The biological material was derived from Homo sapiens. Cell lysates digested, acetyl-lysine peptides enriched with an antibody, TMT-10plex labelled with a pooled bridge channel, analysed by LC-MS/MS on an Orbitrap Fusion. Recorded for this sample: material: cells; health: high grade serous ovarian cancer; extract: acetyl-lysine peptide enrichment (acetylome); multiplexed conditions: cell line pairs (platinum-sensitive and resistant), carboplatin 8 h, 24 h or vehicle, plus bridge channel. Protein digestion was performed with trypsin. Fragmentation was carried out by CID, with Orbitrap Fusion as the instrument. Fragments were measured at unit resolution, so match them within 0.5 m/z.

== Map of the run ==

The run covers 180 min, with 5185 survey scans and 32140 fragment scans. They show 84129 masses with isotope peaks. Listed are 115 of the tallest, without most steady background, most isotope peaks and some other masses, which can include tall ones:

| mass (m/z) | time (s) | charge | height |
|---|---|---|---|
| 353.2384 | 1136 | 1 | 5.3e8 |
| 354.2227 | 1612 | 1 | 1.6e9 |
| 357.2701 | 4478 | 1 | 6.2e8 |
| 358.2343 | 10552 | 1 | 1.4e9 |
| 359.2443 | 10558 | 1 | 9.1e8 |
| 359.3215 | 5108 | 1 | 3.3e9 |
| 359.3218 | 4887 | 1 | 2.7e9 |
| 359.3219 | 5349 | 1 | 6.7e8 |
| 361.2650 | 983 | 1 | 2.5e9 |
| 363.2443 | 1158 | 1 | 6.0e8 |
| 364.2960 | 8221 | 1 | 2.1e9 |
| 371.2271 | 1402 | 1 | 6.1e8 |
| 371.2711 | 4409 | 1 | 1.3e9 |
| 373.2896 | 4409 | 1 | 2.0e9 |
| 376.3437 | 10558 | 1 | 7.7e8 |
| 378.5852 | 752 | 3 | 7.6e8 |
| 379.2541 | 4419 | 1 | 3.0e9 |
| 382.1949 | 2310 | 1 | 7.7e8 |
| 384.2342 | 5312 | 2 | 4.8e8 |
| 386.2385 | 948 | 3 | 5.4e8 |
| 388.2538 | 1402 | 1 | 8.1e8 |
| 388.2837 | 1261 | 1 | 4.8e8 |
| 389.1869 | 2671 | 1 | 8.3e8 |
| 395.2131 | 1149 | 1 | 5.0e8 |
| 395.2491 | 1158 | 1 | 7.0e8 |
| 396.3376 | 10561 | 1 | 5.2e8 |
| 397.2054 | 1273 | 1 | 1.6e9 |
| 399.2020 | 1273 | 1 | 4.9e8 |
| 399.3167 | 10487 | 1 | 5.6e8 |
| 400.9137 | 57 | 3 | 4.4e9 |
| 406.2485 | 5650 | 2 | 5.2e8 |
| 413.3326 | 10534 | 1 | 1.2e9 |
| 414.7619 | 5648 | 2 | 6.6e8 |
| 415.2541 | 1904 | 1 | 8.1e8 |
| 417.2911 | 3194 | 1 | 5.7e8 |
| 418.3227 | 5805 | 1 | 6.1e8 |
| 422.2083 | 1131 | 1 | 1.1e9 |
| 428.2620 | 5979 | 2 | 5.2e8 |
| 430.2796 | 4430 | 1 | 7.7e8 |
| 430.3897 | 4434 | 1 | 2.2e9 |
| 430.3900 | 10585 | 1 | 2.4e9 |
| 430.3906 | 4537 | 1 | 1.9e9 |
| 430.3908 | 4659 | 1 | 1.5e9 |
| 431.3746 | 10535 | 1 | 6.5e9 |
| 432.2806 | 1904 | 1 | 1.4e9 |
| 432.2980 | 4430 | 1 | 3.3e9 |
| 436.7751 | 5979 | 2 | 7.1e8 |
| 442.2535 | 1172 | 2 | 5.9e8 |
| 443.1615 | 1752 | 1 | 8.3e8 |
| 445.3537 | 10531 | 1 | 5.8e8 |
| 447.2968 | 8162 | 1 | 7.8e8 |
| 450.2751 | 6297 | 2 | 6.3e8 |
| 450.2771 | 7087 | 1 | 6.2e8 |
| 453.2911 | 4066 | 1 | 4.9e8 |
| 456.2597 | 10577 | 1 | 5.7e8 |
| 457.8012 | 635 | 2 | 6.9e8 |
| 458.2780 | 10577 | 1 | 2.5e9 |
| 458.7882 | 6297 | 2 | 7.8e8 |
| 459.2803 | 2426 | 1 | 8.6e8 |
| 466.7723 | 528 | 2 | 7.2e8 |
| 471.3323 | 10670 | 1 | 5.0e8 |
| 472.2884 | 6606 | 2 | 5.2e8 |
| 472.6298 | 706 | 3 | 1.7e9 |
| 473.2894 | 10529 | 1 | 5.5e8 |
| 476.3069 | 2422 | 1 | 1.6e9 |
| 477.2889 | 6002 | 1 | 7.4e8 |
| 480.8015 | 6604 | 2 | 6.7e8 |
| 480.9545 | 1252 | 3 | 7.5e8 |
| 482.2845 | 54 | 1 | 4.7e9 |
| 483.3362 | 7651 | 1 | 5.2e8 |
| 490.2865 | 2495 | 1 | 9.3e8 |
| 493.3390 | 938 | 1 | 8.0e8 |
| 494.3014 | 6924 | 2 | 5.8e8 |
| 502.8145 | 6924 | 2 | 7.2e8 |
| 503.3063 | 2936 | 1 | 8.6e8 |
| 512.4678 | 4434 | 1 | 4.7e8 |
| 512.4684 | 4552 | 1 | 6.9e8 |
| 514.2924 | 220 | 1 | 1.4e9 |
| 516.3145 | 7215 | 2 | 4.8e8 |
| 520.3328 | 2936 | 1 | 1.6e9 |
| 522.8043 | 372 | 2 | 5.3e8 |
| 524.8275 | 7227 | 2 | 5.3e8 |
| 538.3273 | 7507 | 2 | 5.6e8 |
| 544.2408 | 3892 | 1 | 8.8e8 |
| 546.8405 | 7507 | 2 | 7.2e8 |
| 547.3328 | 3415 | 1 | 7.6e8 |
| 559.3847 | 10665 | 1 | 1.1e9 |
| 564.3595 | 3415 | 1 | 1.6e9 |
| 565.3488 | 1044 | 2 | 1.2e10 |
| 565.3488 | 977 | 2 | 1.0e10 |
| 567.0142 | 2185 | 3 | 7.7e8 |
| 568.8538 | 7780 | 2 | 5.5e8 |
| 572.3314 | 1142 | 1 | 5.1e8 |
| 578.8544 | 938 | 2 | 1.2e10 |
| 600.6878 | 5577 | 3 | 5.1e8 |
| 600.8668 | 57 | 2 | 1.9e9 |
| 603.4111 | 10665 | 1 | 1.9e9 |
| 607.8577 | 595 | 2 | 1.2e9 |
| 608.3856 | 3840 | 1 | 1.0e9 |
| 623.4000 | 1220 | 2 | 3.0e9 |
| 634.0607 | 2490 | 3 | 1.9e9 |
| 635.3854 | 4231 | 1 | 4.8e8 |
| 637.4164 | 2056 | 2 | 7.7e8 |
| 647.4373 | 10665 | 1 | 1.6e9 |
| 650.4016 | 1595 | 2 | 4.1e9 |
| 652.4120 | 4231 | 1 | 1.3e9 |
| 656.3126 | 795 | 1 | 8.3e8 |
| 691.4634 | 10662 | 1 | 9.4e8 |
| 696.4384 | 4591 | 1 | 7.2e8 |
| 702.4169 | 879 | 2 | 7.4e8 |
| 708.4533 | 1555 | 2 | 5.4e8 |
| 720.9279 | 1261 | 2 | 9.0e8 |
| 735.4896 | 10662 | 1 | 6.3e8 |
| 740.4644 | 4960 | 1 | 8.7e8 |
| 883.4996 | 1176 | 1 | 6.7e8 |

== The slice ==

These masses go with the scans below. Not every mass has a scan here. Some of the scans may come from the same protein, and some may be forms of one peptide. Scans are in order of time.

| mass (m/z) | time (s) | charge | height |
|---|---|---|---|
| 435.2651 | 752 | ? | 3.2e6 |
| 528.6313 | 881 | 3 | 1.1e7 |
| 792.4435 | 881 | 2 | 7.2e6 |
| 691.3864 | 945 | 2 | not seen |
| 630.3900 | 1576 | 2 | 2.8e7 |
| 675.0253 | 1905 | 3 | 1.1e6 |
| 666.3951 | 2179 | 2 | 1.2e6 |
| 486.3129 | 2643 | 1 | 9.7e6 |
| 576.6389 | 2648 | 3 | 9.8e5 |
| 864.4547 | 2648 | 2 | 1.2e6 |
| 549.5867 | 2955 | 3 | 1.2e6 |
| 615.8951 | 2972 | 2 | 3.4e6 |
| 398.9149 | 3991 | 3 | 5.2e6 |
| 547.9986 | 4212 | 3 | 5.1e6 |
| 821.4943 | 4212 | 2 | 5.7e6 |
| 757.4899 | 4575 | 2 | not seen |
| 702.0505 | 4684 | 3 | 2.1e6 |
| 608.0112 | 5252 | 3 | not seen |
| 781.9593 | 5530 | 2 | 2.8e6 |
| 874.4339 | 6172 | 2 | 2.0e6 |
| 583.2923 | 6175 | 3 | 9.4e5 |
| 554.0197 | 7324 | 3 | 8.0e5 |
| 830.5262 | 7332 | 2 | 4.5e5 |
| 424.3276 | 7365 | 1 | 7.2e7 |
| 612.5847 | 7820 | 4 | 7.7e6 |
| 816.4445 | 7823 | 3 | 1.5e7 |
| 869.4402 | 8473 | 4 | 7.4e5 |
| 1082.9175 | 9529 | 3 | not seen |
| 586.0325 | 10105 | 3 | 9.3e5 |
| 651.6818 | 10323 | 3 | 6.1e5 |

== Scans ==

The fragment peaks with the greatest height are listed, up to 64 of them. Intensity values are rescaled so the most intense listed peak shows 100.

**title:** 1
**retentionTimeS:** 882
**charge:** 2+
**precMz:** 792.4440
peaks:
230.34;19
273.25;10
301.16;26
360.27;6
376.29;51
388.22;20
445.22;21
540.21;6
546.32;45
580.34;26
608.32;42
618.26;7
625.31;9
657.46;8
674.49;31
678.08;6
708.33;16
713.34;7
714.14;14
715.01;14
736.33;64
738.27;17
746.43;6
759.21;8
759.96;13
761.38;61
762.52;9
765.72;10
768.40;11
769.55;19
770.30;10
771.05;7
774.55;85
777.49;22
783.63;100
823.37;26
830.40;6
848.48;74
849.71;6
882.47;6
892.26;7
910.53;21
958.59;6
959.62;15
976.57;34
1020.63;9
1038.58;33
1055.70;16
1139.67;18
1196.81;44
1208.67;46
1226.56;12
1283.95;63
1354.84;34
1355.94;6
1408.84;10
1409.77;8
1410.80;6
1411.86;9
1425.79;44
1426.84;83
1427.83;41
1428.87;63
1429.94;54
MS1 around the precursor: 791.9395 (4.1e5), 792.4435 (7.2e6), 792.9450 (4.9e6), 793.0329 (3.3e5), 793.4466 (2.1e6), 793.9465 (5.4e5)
What each peak is: 376.29: y1 +K[+229.1629] | 546.32: y2 +K[+42.0106] | 674.49: y3 +Q | 761.38: y4 +S | 848.48: y5 +S | 976.57: y6 +Q | 1139.67: y7 +Y | 1196.81: y8 +G | 1283.95: y9 +S | 301.16: b1 +[+229.1629]-A | 388.22: b2 +S | 445.22: b3 +G | 608.32: b4 +Y | 736.33: b5 +Q | 823.37: b6 +S | 910.53: b7 +S | 1038.58: b8 +Q | 1208.67: b9 +K[+42.0106] | 657.46: y3-NH3 | 830.40: y5-H2O | 958.59: y6-H2O | 959.62: y6-NH3 | 892.26: b7-H2O | 1020.63: b8-H2O | 273.25: a1 | 360.27: a2 | 580.34: a4 | 708.33: a5 | 882.47: a7 | 783.63: p-H2O++ | 762.52: y4 isotope
Proposed peptide: [+229.1629]-ASGYQSSQK[+42.0106]K[+229.1629]
Match confidence: 99%
Lower-ranked matches: none in contention
Protein: Hepatoma-derived growth factor (HDGF, P51858)

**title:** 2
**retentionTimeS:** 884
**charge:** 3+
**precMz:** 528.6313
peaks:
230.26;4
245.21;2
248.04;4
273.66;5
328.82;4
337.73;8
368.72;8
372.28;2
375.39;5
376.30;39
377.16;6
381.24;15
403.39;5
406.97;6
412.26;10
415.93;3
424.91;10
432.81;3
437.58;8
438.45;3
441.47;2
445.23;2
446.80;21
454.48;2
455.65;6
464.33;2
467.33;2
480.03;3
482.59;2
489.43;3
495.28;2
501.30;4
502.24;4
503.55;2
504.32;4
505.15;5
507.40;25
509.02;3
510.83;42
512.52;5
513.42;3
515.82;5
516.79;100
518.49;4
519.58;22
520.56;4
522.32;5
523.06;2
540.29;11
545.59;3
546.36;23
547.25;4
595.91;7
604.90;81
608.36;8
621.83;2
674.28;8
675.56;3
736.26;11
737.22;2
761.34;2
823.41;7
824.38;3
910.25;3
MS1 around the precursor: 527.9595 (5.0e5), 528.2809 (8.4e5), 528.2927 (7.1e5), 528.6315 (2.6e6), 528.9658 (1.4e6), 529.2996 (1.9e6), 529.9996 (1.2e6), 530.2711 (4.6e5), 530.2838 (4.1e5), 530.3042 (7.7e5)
Same neutral mass as scan 1, in a different charge state and at about the same time. Shared peaks include scan 1's b3, b4, b5, b6, y1 and y2.
What each peak is: 376.30: y1 +K[+229.1629] | 546.36: y2 +K[+42.0106] | 424.91: y5++ +SSQ | 445.23: b3 +[+229.1629]-ASG | 608.36: b4 +Y | 736.26: b5 +Q | 368.72: b5++ | 823.41: b6 +S | 412.26: b6++ | 519.58: b8++ +SQ | 604.90: b9++ +K[+42.0106] | 446.80: b7-H2O++ | 510.83: b8-H2O++ | 377.16: y1 isotope | 547.25: y2 isotope | 737.22: b5 isotope | 824.38: b6 isotope
Proposed peptide: [+229.1629]-ASGYQSSQK[+42.0106]K[+229.1629]
Match confidence: 99%
Lower-ranked matches: none in contention
Protein: Hepatoma-derived growth factor (HDGF, P51858)

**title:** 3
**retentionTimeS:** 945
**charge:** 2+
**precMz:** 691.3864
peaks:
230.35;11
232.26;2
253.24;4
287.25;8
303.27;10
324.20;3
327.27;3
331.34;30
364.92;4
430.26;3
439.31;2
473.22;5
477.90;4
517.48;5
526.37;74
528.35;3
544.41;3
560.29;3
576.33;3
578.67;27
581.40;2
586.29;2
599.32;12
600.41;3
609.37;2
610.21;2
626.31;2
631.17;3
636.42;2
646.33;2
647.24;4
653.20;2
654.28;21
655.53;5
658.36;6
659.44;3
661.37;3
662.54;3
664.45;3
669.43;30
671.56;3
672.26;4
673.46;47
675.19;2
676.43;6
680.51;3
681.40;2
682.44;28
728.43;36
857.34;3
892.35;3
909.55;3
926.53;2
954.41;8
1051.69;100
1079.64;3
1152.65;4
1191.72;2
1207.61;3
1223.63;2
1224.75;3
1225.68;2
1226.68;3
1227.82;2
What each peak is: 473.22: y3 +K[+42.0106]QR | 544.41: y4 +A | 728.43: y6 +PS | 857.34: y7 +E | 954.41: y8 +P | 1051.69: y9 +P | 331.34: b1 +[+229.1629]-T | 654.28: b4 +PPE | 909.55: b7 +PSA | 1079.64: b8 +K[+42.0106] | 1207.61: b9 +Q | 636.42: b4-H2O | 626.31: a4 | 303.27: y2 or a1 | 526.37: y4-H2O or y9++ | 682.44: p-H2O++
Proposed peptide: [+229.1629]-TPPEPSAK[+42.0106]QR
Match confidence: 99%
Lower-ranked matches: none in contention
Protein: Peroxisome proliferator-activated receptor gamma coactivator-related protein 1 (PPRC1, Q5VV67)

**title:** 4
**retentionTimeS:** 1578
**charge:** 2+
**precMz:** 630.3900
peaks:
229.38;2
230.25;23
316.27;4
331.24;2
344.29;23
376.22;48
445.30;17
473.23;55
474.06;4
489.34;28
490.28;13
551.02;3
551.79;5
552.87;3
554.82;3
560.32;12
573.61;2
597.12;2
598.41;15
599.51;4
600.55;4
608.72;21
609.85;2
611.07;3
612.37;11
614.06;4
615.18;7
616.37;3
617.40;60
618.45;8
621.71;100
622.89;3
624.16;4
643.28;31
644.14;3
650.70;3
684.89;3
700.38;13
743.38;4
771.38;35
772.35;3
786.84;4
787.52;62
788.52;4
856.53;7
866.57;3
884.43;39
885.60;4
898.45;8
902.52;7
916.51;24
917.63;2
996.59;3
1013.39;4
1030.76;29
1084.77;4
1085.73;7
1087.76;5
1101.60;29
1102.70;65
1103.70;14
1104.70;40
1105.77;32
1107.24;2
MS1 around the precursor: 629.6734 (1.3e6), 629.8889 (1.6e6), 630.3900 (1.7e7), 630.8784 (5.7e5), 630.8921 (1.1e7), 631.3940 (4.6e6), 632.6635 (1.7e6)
What each peak is: 376.22: y1 +K[+229.1629] | 489.34: y2 +L | 560.32: y3 +A | 617.40: y4 +G | 787.52: y5 +K[+42.0106] | 916.51: y6 +E | 344.29: b1 +[+229.1629]-N | 473.23: b2 +E | 643.28: b3 +K[+42.0106] | 700.38: b4 +G | 771.38: b5 +A | 884.43: b6 +L | 898.45: y6-H2O | 866.57: b6-H2O | 316.27: a1 | 445.30: a2 | 743.38: a5 | 856.53: a6 | 621.71: p-H2O++ | 474.06: b2 isotope | 618.45: y4 isotope | 644.14: b3 isotope | 772.35: b5 isotope | 788.52: y5 isotope | 885.60: b6 isotope | 917.63: y6 isotope
Proposed peptide: [+229.1629]-NEK[+42.0106]GALK[+229.1629]
Match confidence: 99%
Lower-ranked matches: none in contention
Protein: Hepatoma-derived growth factor (HDGF, P51858)

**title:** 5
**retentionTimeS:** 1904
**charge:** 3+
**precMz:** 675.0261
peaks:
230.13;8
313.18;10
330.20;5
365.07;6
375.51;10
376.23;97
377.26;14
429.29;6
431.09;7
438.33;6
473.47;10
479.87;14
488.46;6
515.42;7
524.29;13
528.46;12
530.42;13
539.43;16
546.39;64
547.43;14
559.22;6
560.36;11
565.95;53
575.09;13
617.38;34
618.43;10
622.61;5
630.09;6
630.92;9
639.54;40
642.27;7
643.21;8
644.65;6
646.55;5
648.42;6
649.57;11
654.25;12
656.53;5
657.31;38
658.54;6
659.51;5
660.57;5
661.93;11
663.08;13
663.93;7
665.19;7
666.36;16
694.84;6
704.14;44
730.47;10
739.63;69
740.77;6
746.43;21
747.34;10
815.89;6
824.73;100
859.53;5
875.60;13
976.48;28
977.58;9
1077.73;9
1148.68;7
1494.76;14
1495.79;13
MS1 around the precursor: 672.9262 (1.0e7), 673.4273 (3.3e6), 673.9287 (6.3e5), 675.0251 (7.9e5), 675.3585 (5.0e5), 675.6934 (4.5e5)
What each peak is: 376.23: y1 +K[+229.1629] | 546.39: y2 +K[+42.0106] | 617.38: y3 +A | 746.43: y4 +E | 875.60: y5 +E | 438.33: y5++ | 524.29: y7++ +TA | 559.22: b3 +[+229.1629]-EEA | 976.48: b8 | 539.43: b9++ +T | 1148.68: b10 +A | 575.09: b10++ | 639.54: b11++ +E | 704.14: b12++ +E | 739.63: b13++ +A | 824.73: b14++ +K[+42.0106] | 515.42: y7-H2O++ | 479.87: b8-H2O++ | 530.42: b9-H2O++ | 565.95: b10-H2O++ | 694.84: b12-H2O++ | 730.47: b13-H2O++ | 377.26: y1 isotope | 547.43: y2 isotope | 618.43: y3 isotope | 747.34: y4 isotope | 977.58: b8 isotope
Proposed peptide: [+229.1629]-EEASGSSVTAEEAK[+42.0106]K[+229.1629]
Match confidence: 99%
Lower-ranked matches: none in contention
Protein: X-ray repair cross-complementing protein 5 (XRCC5, P13010)

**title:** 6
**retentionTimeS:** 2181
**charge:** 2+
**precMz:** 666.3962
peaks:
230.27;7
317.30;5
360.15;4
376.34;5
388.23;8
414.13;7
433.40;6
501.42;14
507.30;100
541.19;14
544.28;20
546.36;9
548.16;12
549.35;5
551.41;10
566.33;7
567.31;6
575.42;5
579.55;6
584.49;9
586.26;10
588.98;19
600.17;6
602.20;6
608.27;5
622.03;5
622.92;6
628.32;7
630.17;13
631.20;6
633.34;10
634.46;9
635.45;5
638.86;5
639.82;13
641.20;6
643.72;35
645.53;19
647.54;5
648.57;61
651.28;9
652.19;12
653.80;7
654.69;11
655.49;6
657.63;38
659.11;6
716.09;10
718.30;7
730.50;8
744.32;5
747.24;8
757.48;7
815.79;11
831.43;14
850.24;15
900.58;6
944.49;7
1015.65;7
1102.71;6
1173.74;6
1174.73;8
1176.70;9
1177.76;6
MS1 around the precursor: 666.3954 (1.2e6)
What each peak is: 744.32: y7 | 831.43: y8 +S | 944.49: y9 +I | 1015.65: y10 +A | 317.30: b1 +[+229.1629]-S | 388.23: b2 +A | 501.42: b3 +I | 730.50: b6 +SAA | 900.58: b7 +K[+42.0106] | 584.49: y5-H2O | 360.15: a2 | 657.63: p-H2O++
Proposed peptide: [+229.1629]-SAISAAK[+42.0106]TGVR
Match confidence: 99%
Lower-ranked matches: none in contention
Protein: Nucleolar and spindle-associated protein 1 (NUSAP1, Q9BXS6)

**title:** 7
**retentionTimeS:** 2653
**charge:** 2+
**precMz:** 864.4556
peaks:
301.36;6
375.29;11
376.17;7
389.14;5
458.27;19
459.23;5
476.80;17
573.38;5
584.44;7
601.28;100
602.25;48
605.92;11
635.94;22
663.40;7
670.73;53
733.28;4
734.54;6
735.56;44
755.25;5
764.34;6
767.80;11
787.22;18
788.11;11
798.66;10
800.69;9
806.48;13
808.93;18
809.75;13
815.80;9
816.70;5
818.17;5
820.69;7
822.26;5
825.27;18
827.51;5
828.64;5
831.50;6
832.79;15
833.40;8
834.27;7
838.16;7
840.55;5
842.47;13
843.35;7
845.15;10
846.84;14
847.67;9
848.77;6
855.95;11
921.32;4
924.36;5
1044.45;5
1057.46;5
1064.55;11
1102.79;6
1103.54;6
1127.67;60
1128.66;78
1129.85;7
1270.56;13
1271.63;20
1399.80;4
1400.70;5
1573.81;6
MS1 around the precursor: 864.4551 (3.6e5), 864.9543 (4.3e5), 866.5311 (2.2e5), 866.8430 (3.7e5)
What each peak is: 375.29: y3 +SLR | 601.28: y5 +PE | 1270.56: y11 | 635.94: y11++ | 1399.80: y12 +E | 458.27: b2 +[+229.1629]-VE | 842.47: b6 | 1127.67: b8 +K[+42.0106]D | 584.44: y5-NH3 | 301.36: a1 | 459.23: b2 isotope | 602.25: y5 isotope | 843.35: b6 isotope
Proposed peptide: [+229.1629]-VEPASEK[+42.0106]DPESLR
Match confidence: 95%
Lower-ranked matches: none in contention
Protein: ETS translocation variant 3 (ETV3, P41162)

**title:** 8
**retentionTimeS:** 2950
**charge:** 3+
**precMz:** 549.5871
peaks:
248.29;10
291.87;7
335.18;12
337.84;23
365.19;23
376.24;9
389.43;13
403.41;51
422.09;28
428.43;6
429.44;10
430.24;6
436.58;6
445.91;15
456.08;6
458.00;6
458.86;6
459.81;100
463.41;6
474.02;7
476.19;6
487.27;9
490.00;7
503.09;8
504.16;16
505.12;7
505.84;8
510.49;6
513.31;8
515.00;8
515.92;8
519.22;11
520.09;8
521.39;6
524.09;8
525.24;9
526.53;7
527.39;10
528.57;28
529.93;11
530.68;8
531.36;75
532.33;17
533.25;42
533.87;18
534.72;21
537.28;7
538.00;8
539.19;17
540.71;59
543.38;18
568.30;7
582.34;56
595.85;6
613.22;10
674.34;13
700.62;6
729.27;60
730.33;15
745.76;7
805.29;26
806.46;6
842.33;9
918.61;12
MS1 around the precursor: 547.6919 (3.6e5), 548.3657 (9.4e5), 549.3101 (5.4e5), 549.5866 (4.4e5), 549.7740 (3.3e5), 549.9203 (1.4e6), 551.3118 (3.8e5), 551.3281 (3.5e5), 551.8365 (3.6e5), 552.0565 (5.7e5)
What each peak is: 335.18: y2 +C[+57.0215]R | 422.09: y3 +S | 582.34: y4 +C[+57.0215] | 729.27: y5 +F | 365.19: y5++ | 842.33: y6 +L | 487.27: y7++ +M | 515.92: y8++ +G | 674.34: b4 | 337.84: b4++ | 805.29: b5 +M | 403.41: b5++ | 918.61: b6 +L | 459.81: b6++ | 533.25: b7++ +F | 613.22: b8++ +C[+57.0215] | 730.33: y5 isotope | 806.46: b5 isotope
Proposed peptide: [+229.1629]-HSYGMLFC[+57.0215]SC[+57.0215]R
Match confidence: 99%
Lower-ranked matches: none in contention
Protein: GDNF family receptor alpha-1 (GFRA1, P56159)

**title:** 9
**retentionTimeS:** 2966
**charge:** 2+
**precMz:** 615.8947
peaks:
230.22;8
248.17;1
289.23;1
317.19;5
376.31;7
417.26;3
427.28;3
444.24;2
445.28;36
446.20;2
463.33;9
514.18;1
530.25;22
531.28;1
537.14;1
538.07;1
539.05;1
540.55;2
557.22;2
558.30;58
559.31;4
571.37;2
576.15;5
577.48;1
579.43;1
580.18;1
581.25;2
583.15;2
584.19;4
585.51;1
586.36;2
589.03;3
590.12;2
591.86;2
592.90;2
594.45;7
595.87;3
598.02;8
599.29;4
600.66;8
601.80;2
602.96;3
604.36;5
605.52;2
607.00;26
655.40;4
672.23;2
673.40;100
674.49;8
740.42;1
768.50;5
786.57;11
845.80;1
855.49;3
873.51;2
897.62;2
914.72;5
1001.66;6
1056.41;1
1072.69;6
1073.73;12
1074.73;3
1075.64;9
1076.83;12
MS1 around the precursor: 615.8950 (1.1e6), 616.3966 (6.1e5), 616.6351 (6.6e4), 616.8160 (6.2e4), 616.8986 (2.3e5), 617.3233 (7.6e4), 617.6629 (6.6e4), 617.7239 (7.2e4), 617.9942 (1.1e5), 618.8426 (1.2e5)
What each peak is: 376.31: y1 +K[+229.1629] | 463.33: y2 +S | 673.40: y4 +PL | 786.57: y5 +I | 914.72: y6 +Q | 317.19: b1 +[+229.1629]-S | 445.28: b2 +Q | 558.30: b3 +I | 855.49: b6 +PLS | 897.62: y6-NH3 | 427.28: b2-H2O | 417.26: a2 | 530.25: a3 | 607.00: p-H2O++ | 674.49: y4 isotope
Proposed peptide: [+229.1629]-SQIPLSK[+229.1629]
Match confidence: 99%
Lower-ranked matches: none in contention
Protein: X-ray repair cross-complementing protein 5 (XRCC5, P13010)

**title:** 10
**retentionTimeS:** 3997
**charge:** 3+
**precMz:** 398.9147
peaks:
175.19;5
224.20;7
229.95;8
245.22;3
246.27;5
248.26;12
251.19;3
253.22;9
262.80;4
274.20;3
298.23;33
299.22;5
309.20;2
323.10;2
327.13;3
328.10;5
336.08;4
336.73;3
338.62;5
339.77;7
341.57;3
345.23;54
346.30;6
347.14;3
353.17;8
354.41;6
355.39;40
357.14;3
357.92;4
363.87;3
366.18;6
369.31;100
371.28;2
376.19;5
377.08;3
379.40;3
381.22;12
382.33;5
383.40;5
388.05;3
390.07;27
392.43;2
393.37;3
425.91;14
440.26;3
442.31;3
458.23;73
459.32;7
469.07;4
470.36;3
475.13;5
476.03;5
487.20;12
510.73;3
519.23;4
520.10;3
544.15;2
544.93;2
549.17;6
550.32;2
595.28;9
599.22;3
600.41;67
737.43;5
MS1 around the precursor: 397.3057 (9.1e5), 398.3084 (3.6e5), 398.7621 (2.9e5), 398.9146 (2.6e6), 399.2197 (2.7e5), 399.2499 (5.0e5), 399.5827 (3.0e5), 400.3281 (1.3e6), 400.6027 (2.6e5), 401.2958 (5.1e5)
What each peak is: 345.23: y3 +VAR | 458.23: y4 +I | 229.95: y4++ | 595.28: y5 +H | 298.23: y5++ | 390.07: y7++ +AL | 487.20: b2 +[+229.1629]-WA | 600.41: b3 +L | 737.43: b4 +H | 369.31: b4++ | 425.91: b5++ +I | 381.22: y7-H2O++
Proposed peptide: [+229.1629]-WALHIVAR
Match confidence: 99%
Lower-ranked matches: none in contention
Protein: Importin-8 (IPO8, O15397)

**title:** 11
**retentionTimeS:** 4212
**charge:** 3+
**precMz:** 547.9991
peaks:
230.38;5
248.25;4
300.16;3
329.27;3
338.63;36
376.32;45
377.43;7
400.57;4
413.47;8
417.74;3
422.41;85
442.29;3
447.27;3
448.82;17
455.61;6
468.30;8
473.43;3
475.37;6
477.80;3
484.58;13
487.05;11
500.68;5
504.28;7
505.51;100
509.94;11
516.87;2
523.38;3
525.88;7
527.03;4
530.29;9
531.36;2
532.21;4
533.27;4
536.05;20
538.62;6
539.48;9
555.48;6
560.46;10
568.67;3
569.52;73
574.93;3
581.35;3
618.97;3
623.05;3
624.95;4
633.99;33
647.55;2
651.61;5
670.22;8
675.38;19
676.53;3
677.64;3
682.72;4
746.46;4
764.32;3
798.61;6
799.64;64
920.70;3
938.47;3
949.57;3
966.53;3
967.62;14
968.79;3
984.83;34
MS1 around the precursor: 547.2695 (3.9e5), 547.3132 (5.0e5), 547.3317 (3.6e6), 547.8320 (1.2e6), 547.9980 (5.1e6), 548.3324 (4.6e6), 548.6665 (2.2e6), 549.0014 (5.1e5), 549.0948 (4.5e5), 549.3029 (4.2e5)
What each peak is: 376.32: y1 +K[+229.1629] | 505.51: y2 +E | 675.38: y3 +K[+42.0106] | 338.63: y3++ | 746.46: y4 +A | 422.41: y5++ +P | 487.05: y6++ +E | 442.29: b2 +[+229.1629]-LV | 555.48: b3 +I | 799.64: b5 +DE | 448.82: b6++ +P | 967.62: b7 +A | 484.58: b7++ | 569.52: b8++ +K[+42.0106] | 633.99: b9++ +E | 413.47: y5-H2O++ | 560.46: b8-H2O++ | 377.43: y1 isotope | 676.53: y3 isotope | 968.79: b7 isotope
Proposed peptide: [+229.1629]-LVIDEPAK[+42.0106]EK[+229.1629]
Match confidence: 99%
Lower-ranked matches: none in contention
Protein: Hepatoma-derived growth factor (HDGF, P51858)

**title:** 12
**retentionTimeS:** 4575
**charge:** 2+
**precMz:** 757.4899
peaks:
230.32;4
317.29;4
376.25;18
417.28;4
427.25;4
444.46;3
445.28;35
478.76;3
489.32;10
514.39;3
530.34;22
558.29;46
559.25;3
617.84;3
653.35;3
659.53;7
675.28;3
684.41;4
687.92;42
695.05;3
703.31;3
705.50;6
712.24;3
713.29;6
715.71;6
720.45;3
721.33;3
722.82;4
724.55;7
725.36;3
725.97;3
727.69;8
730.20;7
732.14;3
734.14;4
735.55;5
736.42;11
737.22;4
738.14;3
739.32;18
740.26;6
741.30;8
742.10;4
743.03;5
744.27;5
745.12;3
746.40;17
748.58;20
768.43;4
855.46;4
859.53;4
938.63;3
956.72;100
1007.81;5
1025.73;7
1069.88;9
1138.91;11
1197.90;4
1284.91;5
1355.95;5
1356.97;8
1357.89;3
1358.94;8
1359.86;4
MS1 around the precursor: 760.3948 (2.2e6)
Against scan 9, this peptide measures about 283.19 Da heavier. Recurring here: that scan's b1, b2, b3, b6 and y1. Moved by the same mass: scan 9's y2 to 746.40 (y4 here), y4 to 956.72 (y6 here), y5 to 1069.88 (y7 here), y6 to 1197.90 (y8 here).
What each peak is: 376.25: y1 +K[+229.1629] | 489.32: y2 +I | 659.53: y3 +K[+42.0106] | 746.40: y4 +S | 859.53: y5 +L | 956.72: y6 +P | 1069.88: y7 +I | 1197.90: y8 +Q | 317.29: b1 +[+229.1629]-S | 445.28: b2 +Q | 558.29: b3 +I | 768.43: b5 +PL | 855.46: b6 +S | 1025.73: b7 +K[+42.0106] | 1138.91: b8 +I | 938.63: y6-H2O | 427.25: b2-H2O | 417.28: a2 | 530.34: a3 | 748.58: p-H2O++ | 559.25: b3 isotope
Proposed peptide: [+229.1629]-SQIPLSK[+42.0106]IK[+229.1629]
Match confidence: 99%
Lower-ranked matches: none in contention
Protein: X-ray repair cross-complementing protein 5 (XRCC5, P13010)

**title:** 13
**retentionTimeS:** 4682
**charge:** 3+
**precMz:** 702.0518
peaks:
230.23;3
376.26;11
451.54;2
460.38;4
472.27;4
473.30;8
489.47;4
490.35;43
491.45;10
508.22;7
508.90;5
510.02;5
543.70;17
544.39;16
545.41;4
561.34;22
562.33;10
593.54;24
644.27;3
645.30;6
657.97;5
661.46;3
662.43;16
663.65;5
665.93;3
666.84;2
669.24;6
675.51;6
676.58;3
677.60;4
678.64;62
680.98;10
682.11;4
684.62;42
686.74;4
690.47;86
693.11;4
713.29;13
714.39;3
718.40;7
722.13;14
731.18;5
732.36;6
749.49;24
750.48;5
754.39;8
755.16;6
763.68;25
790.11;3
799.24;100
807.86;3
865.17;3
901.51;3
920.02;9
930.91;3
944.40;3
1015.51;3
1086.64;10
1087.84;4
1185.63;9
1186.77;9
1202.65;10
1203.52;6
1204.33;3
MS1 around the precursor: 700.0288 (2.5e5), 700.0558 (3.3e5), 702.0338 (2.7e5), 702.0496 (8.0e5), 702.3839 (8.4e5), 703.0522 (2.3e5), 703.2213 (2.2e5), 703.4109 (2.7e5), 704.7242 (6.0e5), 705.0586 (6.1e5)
What each peak is: 376.26: y1 +K[+229.1629] | 490.35: y2 +N | 561.34: y3 +A | 662.43: y4 +T | 749.49: y5 +S | 460.38: y6++ +K[+42.0106] | 718.40: b4 | 944.40: b6 +PE | 1015.51: b7 +A | 1086.64: b8 +A | 1185.63: b9 +V | 593.54: b9++ | 678.64: b10++ +K[+42.0106] | 722.13: b11++ +S | 807.86: b13++ +TA | 865.17: b14++ +N | 473.30: y2-NH3 | 901.51: y6-H2O | 763.68: b12-H2O++ | 799.24: b13-H2O++ | 690.47: a4 | 543.70: b8++ or y13-H2O+++ | 491.45: y2 isotope | 562.33: y3 isotope
Proposed peptide: [+229.1629]-IDEMPEAAVK[+42.0106]STANK[+229.1629]
Match confidence: 99%
Lower-ranked matches: none in contention
Protein: Hepatoma-derived growth factor (HDGF, P51858)

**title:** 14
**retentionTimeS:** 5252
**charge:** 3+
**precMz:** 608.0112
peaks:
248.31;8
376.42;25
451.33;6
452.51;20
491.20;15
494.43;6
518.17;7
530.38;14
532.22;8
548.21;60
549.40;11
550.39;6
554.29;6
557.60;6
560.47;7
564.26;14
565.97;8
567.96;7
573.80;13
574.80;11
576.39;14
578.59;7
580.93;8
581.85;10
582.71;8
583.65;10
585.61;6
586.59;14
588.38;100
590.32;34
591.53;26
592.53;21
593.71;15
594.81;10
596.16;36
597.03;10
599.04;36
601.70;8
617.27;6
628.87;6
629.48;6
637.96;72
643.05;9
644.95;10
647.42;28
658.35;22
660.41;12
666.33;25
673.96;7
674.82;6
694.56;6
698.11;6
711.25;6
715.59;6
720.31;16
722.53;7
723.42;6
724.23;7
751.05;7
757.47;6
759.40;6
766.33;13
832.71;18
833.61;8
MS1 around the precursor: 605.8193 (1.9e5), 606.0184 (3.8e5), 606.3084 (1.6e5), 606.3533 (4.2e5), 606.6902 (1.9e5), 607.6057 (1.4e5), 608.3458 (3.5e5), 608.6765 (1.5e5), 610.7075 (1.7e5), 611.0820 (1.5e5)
What each peak is: 376.42: y1 +K[+229.1629] | 491.20: y2 +D | 548.21: y3 +G | 647.42: y4 +V | 658.35: b4 | 588.38: b8++ | 637.96: b9++ +V | 666.33: b10++ +G | 530.38: y3-H2O | 549.40: y3 isotope
Proposed peptide: [+229.1629]-MPSLPSYK[+42.0106]VGDK[+229.1629]
Match confidence: 90%
Lower-ranked matches: none in contention
Protein: Transketolase (TKT, P29401)

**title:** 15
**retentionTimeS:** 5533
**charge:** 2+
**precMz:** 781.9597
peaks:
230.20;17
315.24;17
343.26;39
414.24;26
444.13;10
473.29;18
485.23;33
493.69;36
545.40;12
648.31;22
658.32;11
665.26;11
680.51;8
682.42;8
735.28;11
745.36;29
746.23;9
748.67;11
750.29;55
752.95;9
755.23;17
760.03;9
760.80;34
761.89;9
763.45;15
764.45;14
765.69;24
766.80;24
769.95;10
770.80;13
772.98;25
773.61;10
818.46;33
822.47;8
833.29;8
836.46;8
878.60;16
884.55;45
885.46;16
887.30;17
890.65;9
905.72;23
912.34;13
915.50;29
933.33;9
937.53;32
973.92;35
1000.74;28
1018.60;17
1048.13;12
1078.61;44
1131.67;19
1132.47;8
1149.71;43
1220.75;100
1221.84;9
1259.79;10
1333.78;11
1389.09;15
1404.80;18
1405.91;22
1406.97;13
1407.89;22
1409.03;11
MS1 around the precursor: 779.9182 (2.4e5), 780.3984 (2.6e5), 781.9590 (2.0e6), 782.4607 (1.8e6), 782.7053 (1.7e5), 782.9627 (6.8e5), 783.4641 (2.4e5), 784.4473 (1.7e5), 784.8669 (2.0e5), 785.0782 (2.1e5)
What each peak is: 545.40: y4 | 658.32: y5 +I | 745.36: y6 +S | 915.50: y7 +K[+42.0106] | 1078.61: y8 +Y | 1149.71: y9 +A | 1220.75: y10 +A | 343.26: b1 +[+229.1629]-I | 414.24: b2 +A | 485.23: b3 +A | 648.31: b4 +Y | 818.46: b5 +K[+42.0106] | 1018.60: b7 +SI | 1131.67: b8 +L | 1259.79: b9 +Q | 315.24: a1 | 772.98: p-H2O++ | 746.23: y6 isotope | 1132.47: b8 isotope | 1221.84: y10 isotope
Proposed peptide: [+229.1629]-IAAYK[+42.0106]SILQER
Match confidence: 99%
Lower-ranked matches: none in contention
Protein: X-ray repair cross-complementing protein 5 (XRCC5, P13010)

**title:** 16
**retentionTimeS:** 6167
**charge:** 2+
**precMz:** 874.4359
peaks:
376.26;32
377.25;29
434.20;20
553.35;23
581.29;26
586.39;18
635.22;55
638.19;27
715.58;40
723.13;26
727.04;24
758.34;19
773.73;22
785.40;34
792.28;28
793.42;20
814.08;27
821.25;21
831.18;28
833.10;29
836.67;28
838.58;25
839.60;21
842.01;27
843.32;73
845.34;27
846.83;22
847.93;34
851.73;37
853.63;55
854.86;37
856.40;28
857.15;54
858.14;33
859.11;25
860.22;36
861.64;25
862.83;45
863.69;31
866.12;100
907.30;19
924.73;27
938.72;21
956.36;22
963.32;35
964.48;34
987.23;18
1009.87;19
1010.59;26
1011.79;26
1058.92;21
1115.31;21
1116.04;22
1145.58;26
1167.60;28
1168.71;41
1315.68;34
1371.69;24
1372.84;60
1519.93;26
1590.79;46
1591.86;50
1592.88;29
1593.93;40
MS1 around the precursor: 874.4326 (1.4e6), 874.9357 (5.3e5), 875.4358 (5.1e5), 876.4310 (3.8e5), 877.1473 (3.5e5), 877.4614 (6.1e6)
What each peak is: 792.28: y6 | 963.32: y8 +GN | 1167.60: y10 +GF | 1371.69: y12 +GF | 581.29: b3 +[+229.1629]-FGF | 638.19: b4 +G | 785.40: b5 +F | 956.36: b7 +GN | 586.39: y4-H2O | 553.35: a3 | 434.20: y3 or b2
Proposed peptide: [+229.1629]-FGFGFGNGMK[+42.0106]QMR
Match confidence: 99%
Lower-ranked matches: none in contention
Protein: A-kinase anchor protein 8-like (AKAP8L, Q9ULX6)

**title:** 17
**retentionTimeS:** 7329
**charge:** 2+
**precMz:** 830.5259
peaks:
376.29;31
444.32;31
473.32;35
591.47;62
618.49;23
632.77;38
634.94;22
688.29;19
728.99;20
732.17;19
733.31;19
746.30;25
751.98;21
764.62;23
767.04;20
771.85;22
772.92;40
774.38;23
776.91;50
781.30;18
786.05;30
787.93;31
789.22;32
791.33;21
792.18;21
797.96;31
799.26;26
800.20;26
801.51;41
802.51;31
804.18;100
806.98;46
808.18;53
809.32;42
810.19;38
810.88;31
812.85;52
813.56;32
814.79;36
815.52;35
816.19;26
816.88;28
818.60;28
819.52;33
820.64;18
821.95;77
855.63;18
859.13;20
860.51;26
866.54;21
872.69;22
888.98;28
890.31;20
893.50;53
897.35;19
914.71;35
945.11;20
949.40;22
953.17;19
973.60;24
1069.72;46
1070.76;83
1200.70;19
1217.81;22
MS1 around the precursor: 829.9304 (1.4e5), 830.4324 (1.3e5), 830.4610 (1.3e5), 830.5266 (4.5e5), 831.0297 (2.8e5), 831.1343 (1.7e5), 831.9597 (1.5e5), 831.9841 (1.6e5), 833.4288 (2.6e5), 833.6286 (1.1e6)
What each peak is: 376.29: y1 +K[+229.1629] | 1069.72: y7 | 444.32: b2 +[+229.1629]-TL | 591.47: b3 +F | 801.51: b5 +PL | 914.71: b6 +I
Proposed peptide: [+229.1629]-TLFPLIEAK[+42.0106]K[+229.1629]
Match confidence: 90%
Lower-ranked matches: none in contention
Protein: X-ray repair cross-complementing protein 5 (XRCC5, P13010)

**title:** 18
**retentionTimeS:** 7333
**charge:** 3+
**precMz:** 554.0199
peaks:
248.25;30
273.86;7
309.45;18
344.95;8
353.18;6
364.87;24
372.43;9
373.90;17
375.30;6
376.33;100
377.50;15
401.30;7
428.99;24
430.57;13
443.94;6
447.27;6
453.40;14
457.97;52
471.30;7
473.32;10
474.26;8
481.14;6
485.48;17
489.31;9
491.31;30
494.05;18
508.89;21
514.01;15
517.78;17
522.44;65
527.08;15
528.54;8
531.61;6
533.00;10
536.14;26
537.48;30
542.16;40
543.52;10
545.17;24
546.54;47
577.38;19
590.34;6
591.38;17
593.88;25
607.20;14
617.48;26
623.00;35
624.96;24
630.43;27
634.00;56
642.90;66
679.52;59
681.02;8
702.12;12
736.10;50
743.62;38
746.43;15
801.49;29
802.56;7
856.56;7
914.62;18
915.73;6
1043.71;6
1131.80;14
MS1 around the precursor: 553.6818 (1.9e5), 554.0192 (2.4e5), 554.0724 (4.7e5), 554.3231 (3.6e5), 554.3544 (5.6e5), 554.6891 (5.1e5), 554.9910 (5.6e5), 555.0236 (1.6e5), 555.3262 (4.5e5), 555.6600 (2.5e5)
The same neutral mass as scan 17, at another charge and at about the same time. The peaks in common include that scan's b3, b5, b6 and y1.
What each peak is: 376.33: y1 +K[+229.1629] | 546.54: y2 +K[+42.0106] | 273.86: y2++ | 617.48: y3 +A | 309.45: y3++ | 746.43: y4 +E | 373.90: y4++ | 430.57: y5++ +I | 591.38: b3 +[+229.1629]-TLF | 801.49: b5 +PL | 401.30: b5++ | 914.62: b6 +I | 457.97: b6++ | 1043.71: b7 +E | 522.44: b7++ | 642.90: b9++ +AK[+42.0106] | 634.00: b9-H2O++ | 377.50: y1 isotope | 802.56: b5 isotope | 915.73: b6 isotope
Proposed peptide: [+229.1629]-TLFPLIEAK[+42.0106]K[+229.1629]
Match confidence: 99%
Lower-ranked matches: none in contention
Protein: X-ray repair cross-complementing protein 5 (XRCC5, P13010)

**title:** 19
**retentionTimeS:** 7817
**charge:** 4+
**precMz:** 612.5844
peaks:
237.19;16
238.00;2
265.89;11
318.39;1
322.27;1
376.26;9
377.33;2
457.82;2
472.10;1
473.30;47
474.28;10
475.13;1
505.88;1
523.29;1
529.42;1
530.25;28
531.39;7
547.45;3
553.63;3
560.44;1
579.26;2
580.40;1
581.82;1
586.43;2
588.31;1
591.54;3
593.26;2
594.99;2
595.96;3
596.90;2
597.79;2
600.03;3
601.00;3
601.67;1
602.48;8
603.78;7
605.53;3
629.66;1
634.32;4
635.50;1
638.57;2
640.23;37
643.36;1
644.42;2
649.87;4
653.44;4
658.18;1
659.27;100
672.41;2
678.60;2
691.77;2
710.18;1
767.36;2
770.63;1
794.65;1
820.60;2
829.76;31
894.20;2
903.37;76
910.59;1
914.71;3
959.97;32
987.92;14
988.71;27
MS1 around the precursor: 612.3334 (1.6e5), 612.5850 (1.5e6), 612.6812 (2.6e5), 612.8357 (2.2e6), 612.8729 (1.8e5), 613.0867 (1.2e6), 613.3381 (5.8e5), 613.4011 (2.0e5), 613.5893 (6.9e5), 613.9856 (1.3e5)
What each peak is: 376.26: y1 +K[+229.1629] | 473.30: y2 +P | 237.19: y2++ | 530.25: y3 +G | 265.89: y3++ | 829.76: b12++ | 903.37: b13++ +F | 959.97: b14++ +L | 987.92: b15++ +G | 377.33: y1 isotope | 474.28: y2 isotope | 531.39: y3 isotope
Proposed peptide: [+229.1629]-YQVFFFGTHETAFLGPK[+229.1629]
Match confidence: 99%
Lower-ranked matches: none in contention
Protein: Hepatoma-derived growth factor (HDGF, P51858)

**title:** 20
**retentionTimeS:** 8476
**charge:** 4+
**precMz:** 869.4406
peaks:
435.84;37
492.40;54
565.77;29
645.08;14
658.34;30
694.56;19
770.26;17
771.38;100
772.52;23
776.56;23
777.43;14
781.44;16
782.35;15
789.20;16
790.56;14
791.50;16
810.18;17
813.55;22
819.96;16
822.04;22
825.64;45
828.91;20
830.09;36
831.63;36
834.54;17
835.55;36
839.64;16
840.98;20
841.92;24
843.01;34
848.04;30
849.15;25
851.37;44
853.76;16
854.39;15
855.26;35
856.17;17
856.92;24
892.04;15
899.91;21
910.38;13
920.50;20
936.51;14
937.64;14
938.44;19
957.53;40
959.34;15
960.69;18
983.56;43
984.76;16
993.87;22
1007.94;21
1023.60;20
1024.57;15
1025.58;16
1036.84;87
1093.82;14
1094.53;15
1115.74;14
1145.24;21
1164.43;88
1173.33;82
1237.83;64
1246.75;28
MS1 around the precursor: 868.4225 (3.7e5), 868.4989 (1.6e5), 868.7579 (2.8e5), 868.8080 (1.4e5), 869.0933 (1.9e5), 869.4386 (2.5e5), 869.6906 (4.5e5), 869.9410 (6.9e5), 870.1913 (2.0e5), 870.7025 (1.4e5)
What each peak is: 694.56: y12++ | 843.01: y15++ +PLS | 899.91: y16++ +N | 957.53: y17++ +D | 1007.94: y18++ +T | 1036.84: y19++ +G | 1173.33: y22++ +GTD | 1246.75: y23++ +F | 831.63: y23+++ | 658.34: b4 | 771.38: b5 +L | 983.56: b7 +VL | 772.52: b5 isotope | 984.76: b7 isotope
Proposed peptide: [+229.1629]-DEIALVLFGTDGTDNPLSGGDQYQNITVHR
Match confidence: 90%
Lower-ranked matches: none in contention
Protein: X-ray repair cross-complementing protein 5 (XRCC5, P13010)

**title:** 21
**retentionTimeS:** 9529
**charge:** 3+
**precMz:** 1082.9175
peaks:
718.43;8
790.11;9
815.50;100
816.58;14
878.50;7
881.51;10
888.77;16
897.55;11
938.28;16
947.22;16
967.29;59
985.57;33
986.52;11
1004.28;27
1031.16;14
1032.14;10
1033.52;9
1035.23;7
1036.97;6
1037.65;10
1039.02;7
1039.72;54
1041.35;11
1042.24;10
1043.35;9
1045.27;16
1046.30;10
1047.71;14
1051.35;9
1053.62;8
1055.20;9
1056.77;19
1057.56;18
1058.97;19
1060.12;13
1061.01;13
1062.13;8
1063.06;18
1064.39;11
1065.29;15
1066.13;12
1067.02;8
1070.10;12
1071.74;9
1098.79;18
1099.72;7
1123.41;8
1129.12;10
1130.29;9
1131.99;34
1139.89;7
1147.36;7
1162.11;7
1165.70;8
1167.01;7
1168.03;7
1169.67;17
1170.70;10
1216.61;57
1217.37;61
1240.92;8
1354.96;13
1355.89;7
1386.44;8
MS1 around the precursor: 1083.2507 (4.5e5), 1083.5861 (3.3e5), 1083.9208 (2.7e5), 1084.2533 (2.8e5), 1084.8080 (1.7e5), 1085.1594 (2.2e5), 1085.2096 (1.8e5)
What each peak is: 718.43: y6 | 815.50: y7 +P | 985.57: y8 +K[+42.0106] | 1098.79: y9 +L | 1169.67: y10 +A | 1240.92: y11 +A | 878.50: b6 | 1165.70: b9 +LSS | 790.11: b13++ | 897.55: b15++ +NT | 947.22: b16++ +V | 1004.28: b17++ +N | 1039.72: b18++ +A | 1131.99: b20++ +AL | 1216.61: b21++ +K[+42.0106] | 1386.44: b24++ +PLE | 816.58: y7 isotope | 986.52: y8 isotope | 1099.72: y9 isotope | 1170.70: y10 isotope
Proposed peptide: [+229.1629]-VPHSLDLSSPNMANTVNAALK[+42.0106]PLETLSR
Match confidence: 90%
Lower-ranked matches: none in contention
Protein: E3 ubiquitin-protein ligase HUWE1 (HUWE1, Q7Z6Z7)

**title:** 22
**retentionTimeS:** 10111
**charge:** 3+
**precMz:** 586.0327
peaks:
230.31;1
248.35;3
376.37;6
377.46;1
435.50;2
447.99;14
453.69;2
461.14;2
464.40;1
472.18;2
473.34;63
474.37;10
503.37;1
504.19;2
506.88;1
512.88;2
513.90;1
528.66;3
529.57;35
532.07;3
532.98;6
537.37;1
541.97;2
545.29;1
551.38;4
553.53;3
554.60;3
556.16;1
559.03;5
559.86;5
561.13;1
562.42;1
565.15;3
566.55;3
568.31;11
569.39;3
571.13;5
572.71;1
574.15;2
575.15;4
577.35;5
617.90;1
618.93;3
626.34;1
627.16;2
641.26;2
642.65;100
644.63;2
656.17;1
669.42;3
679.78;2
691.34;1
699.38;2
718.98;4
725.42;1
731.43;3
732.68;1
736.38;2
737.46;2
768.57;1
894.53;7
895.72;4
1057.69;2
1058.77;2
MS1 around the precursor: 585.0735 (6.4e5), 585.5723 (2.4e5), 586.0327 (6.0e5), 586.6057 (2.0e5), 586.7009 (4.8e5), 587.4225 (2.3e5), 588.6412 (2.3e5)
What each peak is: 376.37: y1 +K[+229.1629] | 473.34: y2 +P | 699.38: y4 +LL | 731.43: b5 | 894.53: b6 +Y | 447.99: b6++ | 1057.69: b7 +Y | 529.57: b7++ | 642.65: b9++ +LL | 568.31: y3-H2O | 377.46: y1 isotope | 474.37: y2 isotope | 895.72: b6 isotope
Proposed peptide: [+229.1629]-AFIAVYYLLPK[+229.1629]
Match confidence: 99%
Lower-ranked matches: none in contention
Protein: Cyclin-D1-binding protein 1 (CCNDBP1, O95273)

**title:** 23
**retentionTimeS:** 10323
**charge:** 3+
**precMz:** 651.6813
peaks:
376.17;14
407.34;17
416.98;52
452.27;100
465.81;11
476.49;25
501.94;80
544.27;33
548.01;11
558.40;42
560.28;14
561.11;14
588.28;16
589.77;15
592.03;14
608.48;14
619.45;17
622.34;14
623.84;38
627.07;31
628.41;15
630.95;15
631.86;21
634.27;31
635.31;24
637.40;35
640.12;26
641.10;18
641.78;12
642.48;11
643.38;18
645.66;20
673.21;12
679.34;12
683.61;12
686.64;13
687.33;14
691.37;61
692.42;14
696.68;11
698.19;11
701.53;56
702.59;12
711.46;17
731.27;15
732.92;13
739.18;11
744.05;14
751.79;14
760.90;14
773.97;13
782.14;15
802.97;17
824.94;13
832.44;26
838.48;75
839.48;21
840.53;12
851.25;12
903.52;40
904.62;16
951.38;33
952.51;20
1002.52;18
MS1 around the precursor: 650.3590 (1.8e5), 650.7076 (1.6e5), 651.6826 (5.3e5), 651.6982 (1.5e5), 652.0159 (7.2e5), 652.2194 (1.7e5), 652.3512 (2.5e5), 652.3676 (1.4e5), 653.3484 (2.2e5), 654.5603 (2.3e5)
What each peak is: 407.34: y3 +TMR | 544.27: y4 +H | 691.37: y5 +F | 838.48: y6 +F | 951.38: y7 +L | 476.49: y7++ | 627.07: y10++ +MAV | 683.61: y11++ +I | 588.28: b4 | 701.53: b5 +I | 832.44: b6 +M | 903.52: b7 +A | 452.27: b7++ | 1002.52: b8 +V | 501.94: b8++ | 558.40: b9++ +L | 631.86: b10++ +F | 773.97: b12++ +FH | 692.42: y5 isotope | 702.59: b5 isotope | 839.48: y6 isotope | 904.62: b7 isotope | 952.51: y7 isotope
Proposed peptide: [+229.1629]-SAAEIMAVLFFHTMR
Match confidence: 99%
Lower-ranked matches: none in contention
Protein: Transketolase (TKT, P29401)

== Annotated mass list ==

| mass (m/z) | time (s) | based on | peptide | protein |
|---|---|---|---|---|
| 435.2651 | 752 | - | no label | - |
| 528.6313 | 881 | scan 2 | [+229.1629]-ASGYQSSQK[+42.0106]K[+229.1629] | HDGF |
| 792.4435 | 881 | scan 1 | [+229.1629]-ASGYQSSQK[+42.0106]K[+229.1629] | HDGF |
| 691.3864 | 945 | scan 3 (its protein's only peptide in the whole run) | [+229.1629]-TPPEPSAK[+42.0106]QR | PPRC1 (rests on one peptide) |
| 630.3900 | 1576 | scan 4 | [+229.1629]-NEK[+42.0106]GALK[+229.1629] | HDGF |
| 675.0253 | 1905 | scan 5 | [+229.1629]-EEASGSSVTAEEAK[+42.0106]K[+229.1629] | XRCC5 |
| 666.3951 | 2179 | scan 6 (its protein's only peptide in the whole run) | [+229.1629]-SAISAAK[+42.0106]TGVR | NUSAP1 (rests on one peptide) |
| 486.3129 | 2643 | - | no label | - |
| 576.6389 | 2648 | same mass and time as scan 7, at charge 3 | [+229.1629]-VEPASEK[+42.0106]DPESLR | ETV3 |
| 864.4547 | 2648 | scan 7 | [+229.1629]-VEPASEK[+42.0106]DPESLR | ETV3 |
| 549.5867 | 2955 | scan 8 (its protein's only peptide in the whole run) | [+229.1629]-HSYGMLFC[+57.0215]SC[+57.0215]R | GFRA1 (rests on one peptide) |
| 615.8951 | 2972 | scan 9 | [+229.1629]-SQIPLSK[+229.1629] | XRCC5 |
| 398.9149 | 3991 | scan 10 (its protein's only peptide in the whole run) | [+229.1629]-WALHIVAR | IPO8 (rests on one peptide) |
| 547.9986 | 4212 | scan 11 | [+229.1629]-LVIDEPAK[+42.0106]EK[+229.1629] | HDGF |
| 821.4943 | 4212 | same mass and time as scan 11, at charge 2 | [+229.1629]-LVIDEPAK[+42.0106]EK[+229.1629] | HDGF |
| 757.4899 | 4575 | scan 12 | [+229.1629]-SQIPLSK[+42.0106]IK[+229.1629] | XRCC5 |
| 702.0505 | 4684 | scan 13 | [+229.1629]-IDEMPEAAVK[+42.0106]STANK[+229.1629] | HDGF |
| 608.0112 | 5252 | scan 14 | [+229.1629]-MPSLPSYK[+42.0106]VGDK[+229.1629] | TKT |
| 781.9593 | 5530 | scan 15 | [+229.1629]-IAAYK[+42.0106]SILQER | XRCC5 |
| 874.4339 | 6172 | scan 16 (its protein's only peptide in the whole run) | [+229.1629]-FGFGFGNGMK[+42.0106]QMR | AKAP8L (rests on one peptide) |
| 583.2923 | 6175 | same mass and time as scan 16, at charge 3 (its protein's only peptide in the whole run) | [+229.1629]-FGFGFGNGMK[+42.0106]QMR | AKAP8L (rests on one peptide) |
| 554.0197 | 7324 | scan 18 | [+229.1629]-TLFPLIEAK[+42.0106]K[+229.1629] | XRCC5 |
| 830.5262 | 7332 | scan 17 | [+229.1629]-TLFPLIEAK[+42.0106]K[+229.1629] | XRCC5 |
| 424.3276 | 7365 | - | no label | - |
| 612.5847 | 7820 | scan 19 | [+229.1629]-YQVFFFGTHETAFLGPK[+229.1629] | HDGF |
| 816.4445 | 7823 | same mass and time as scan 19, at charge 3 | [+229.1629]-YQVFFFGTHETAFLGPK[+229.1629] | HDGF |
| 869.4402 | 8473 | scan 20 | [+229.1629]-DEIALVLFGTDGTDNPLSGGDQYQNITVHR | XRCC5 |
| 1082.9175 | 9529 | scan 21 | [+229.1629]-VPHSLDLSSPNMANTVNAALK[+42.0106]PLETLSR | HUWE1 |
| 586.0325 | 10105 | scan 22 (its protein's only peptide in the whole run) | [+229.1629]-AFIAVYYLLPK[+229.1629] | CCNDBP1 (rests on one peptide) |
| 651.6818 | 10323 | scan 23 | [+229.1629]-SAAEIMAVLFFHTMR | TKT |

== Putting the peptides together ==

- Scans 1, 2, 4, 11, 13 and 19: 5 peptides of Hepatoma-derived growth factor (HDGF, P51858). These scans cover residues 30-61, 97-106 and 139-155 of its 240 residues.
- Scans 5, 9, 12, 15, 17, 18 and 20: 6 peptides of X-ray repair cross-complementing protein 5 (XRCC5, P13010). These scans cover residues 52-81, 261-271, 526-544 and 689-703 of its 732 residues.
- Scans 14 and 23: 2 peptides of Transketolase (TKT, P29401). These scans cover residues 43-57 and 303-314 of its 623 residues.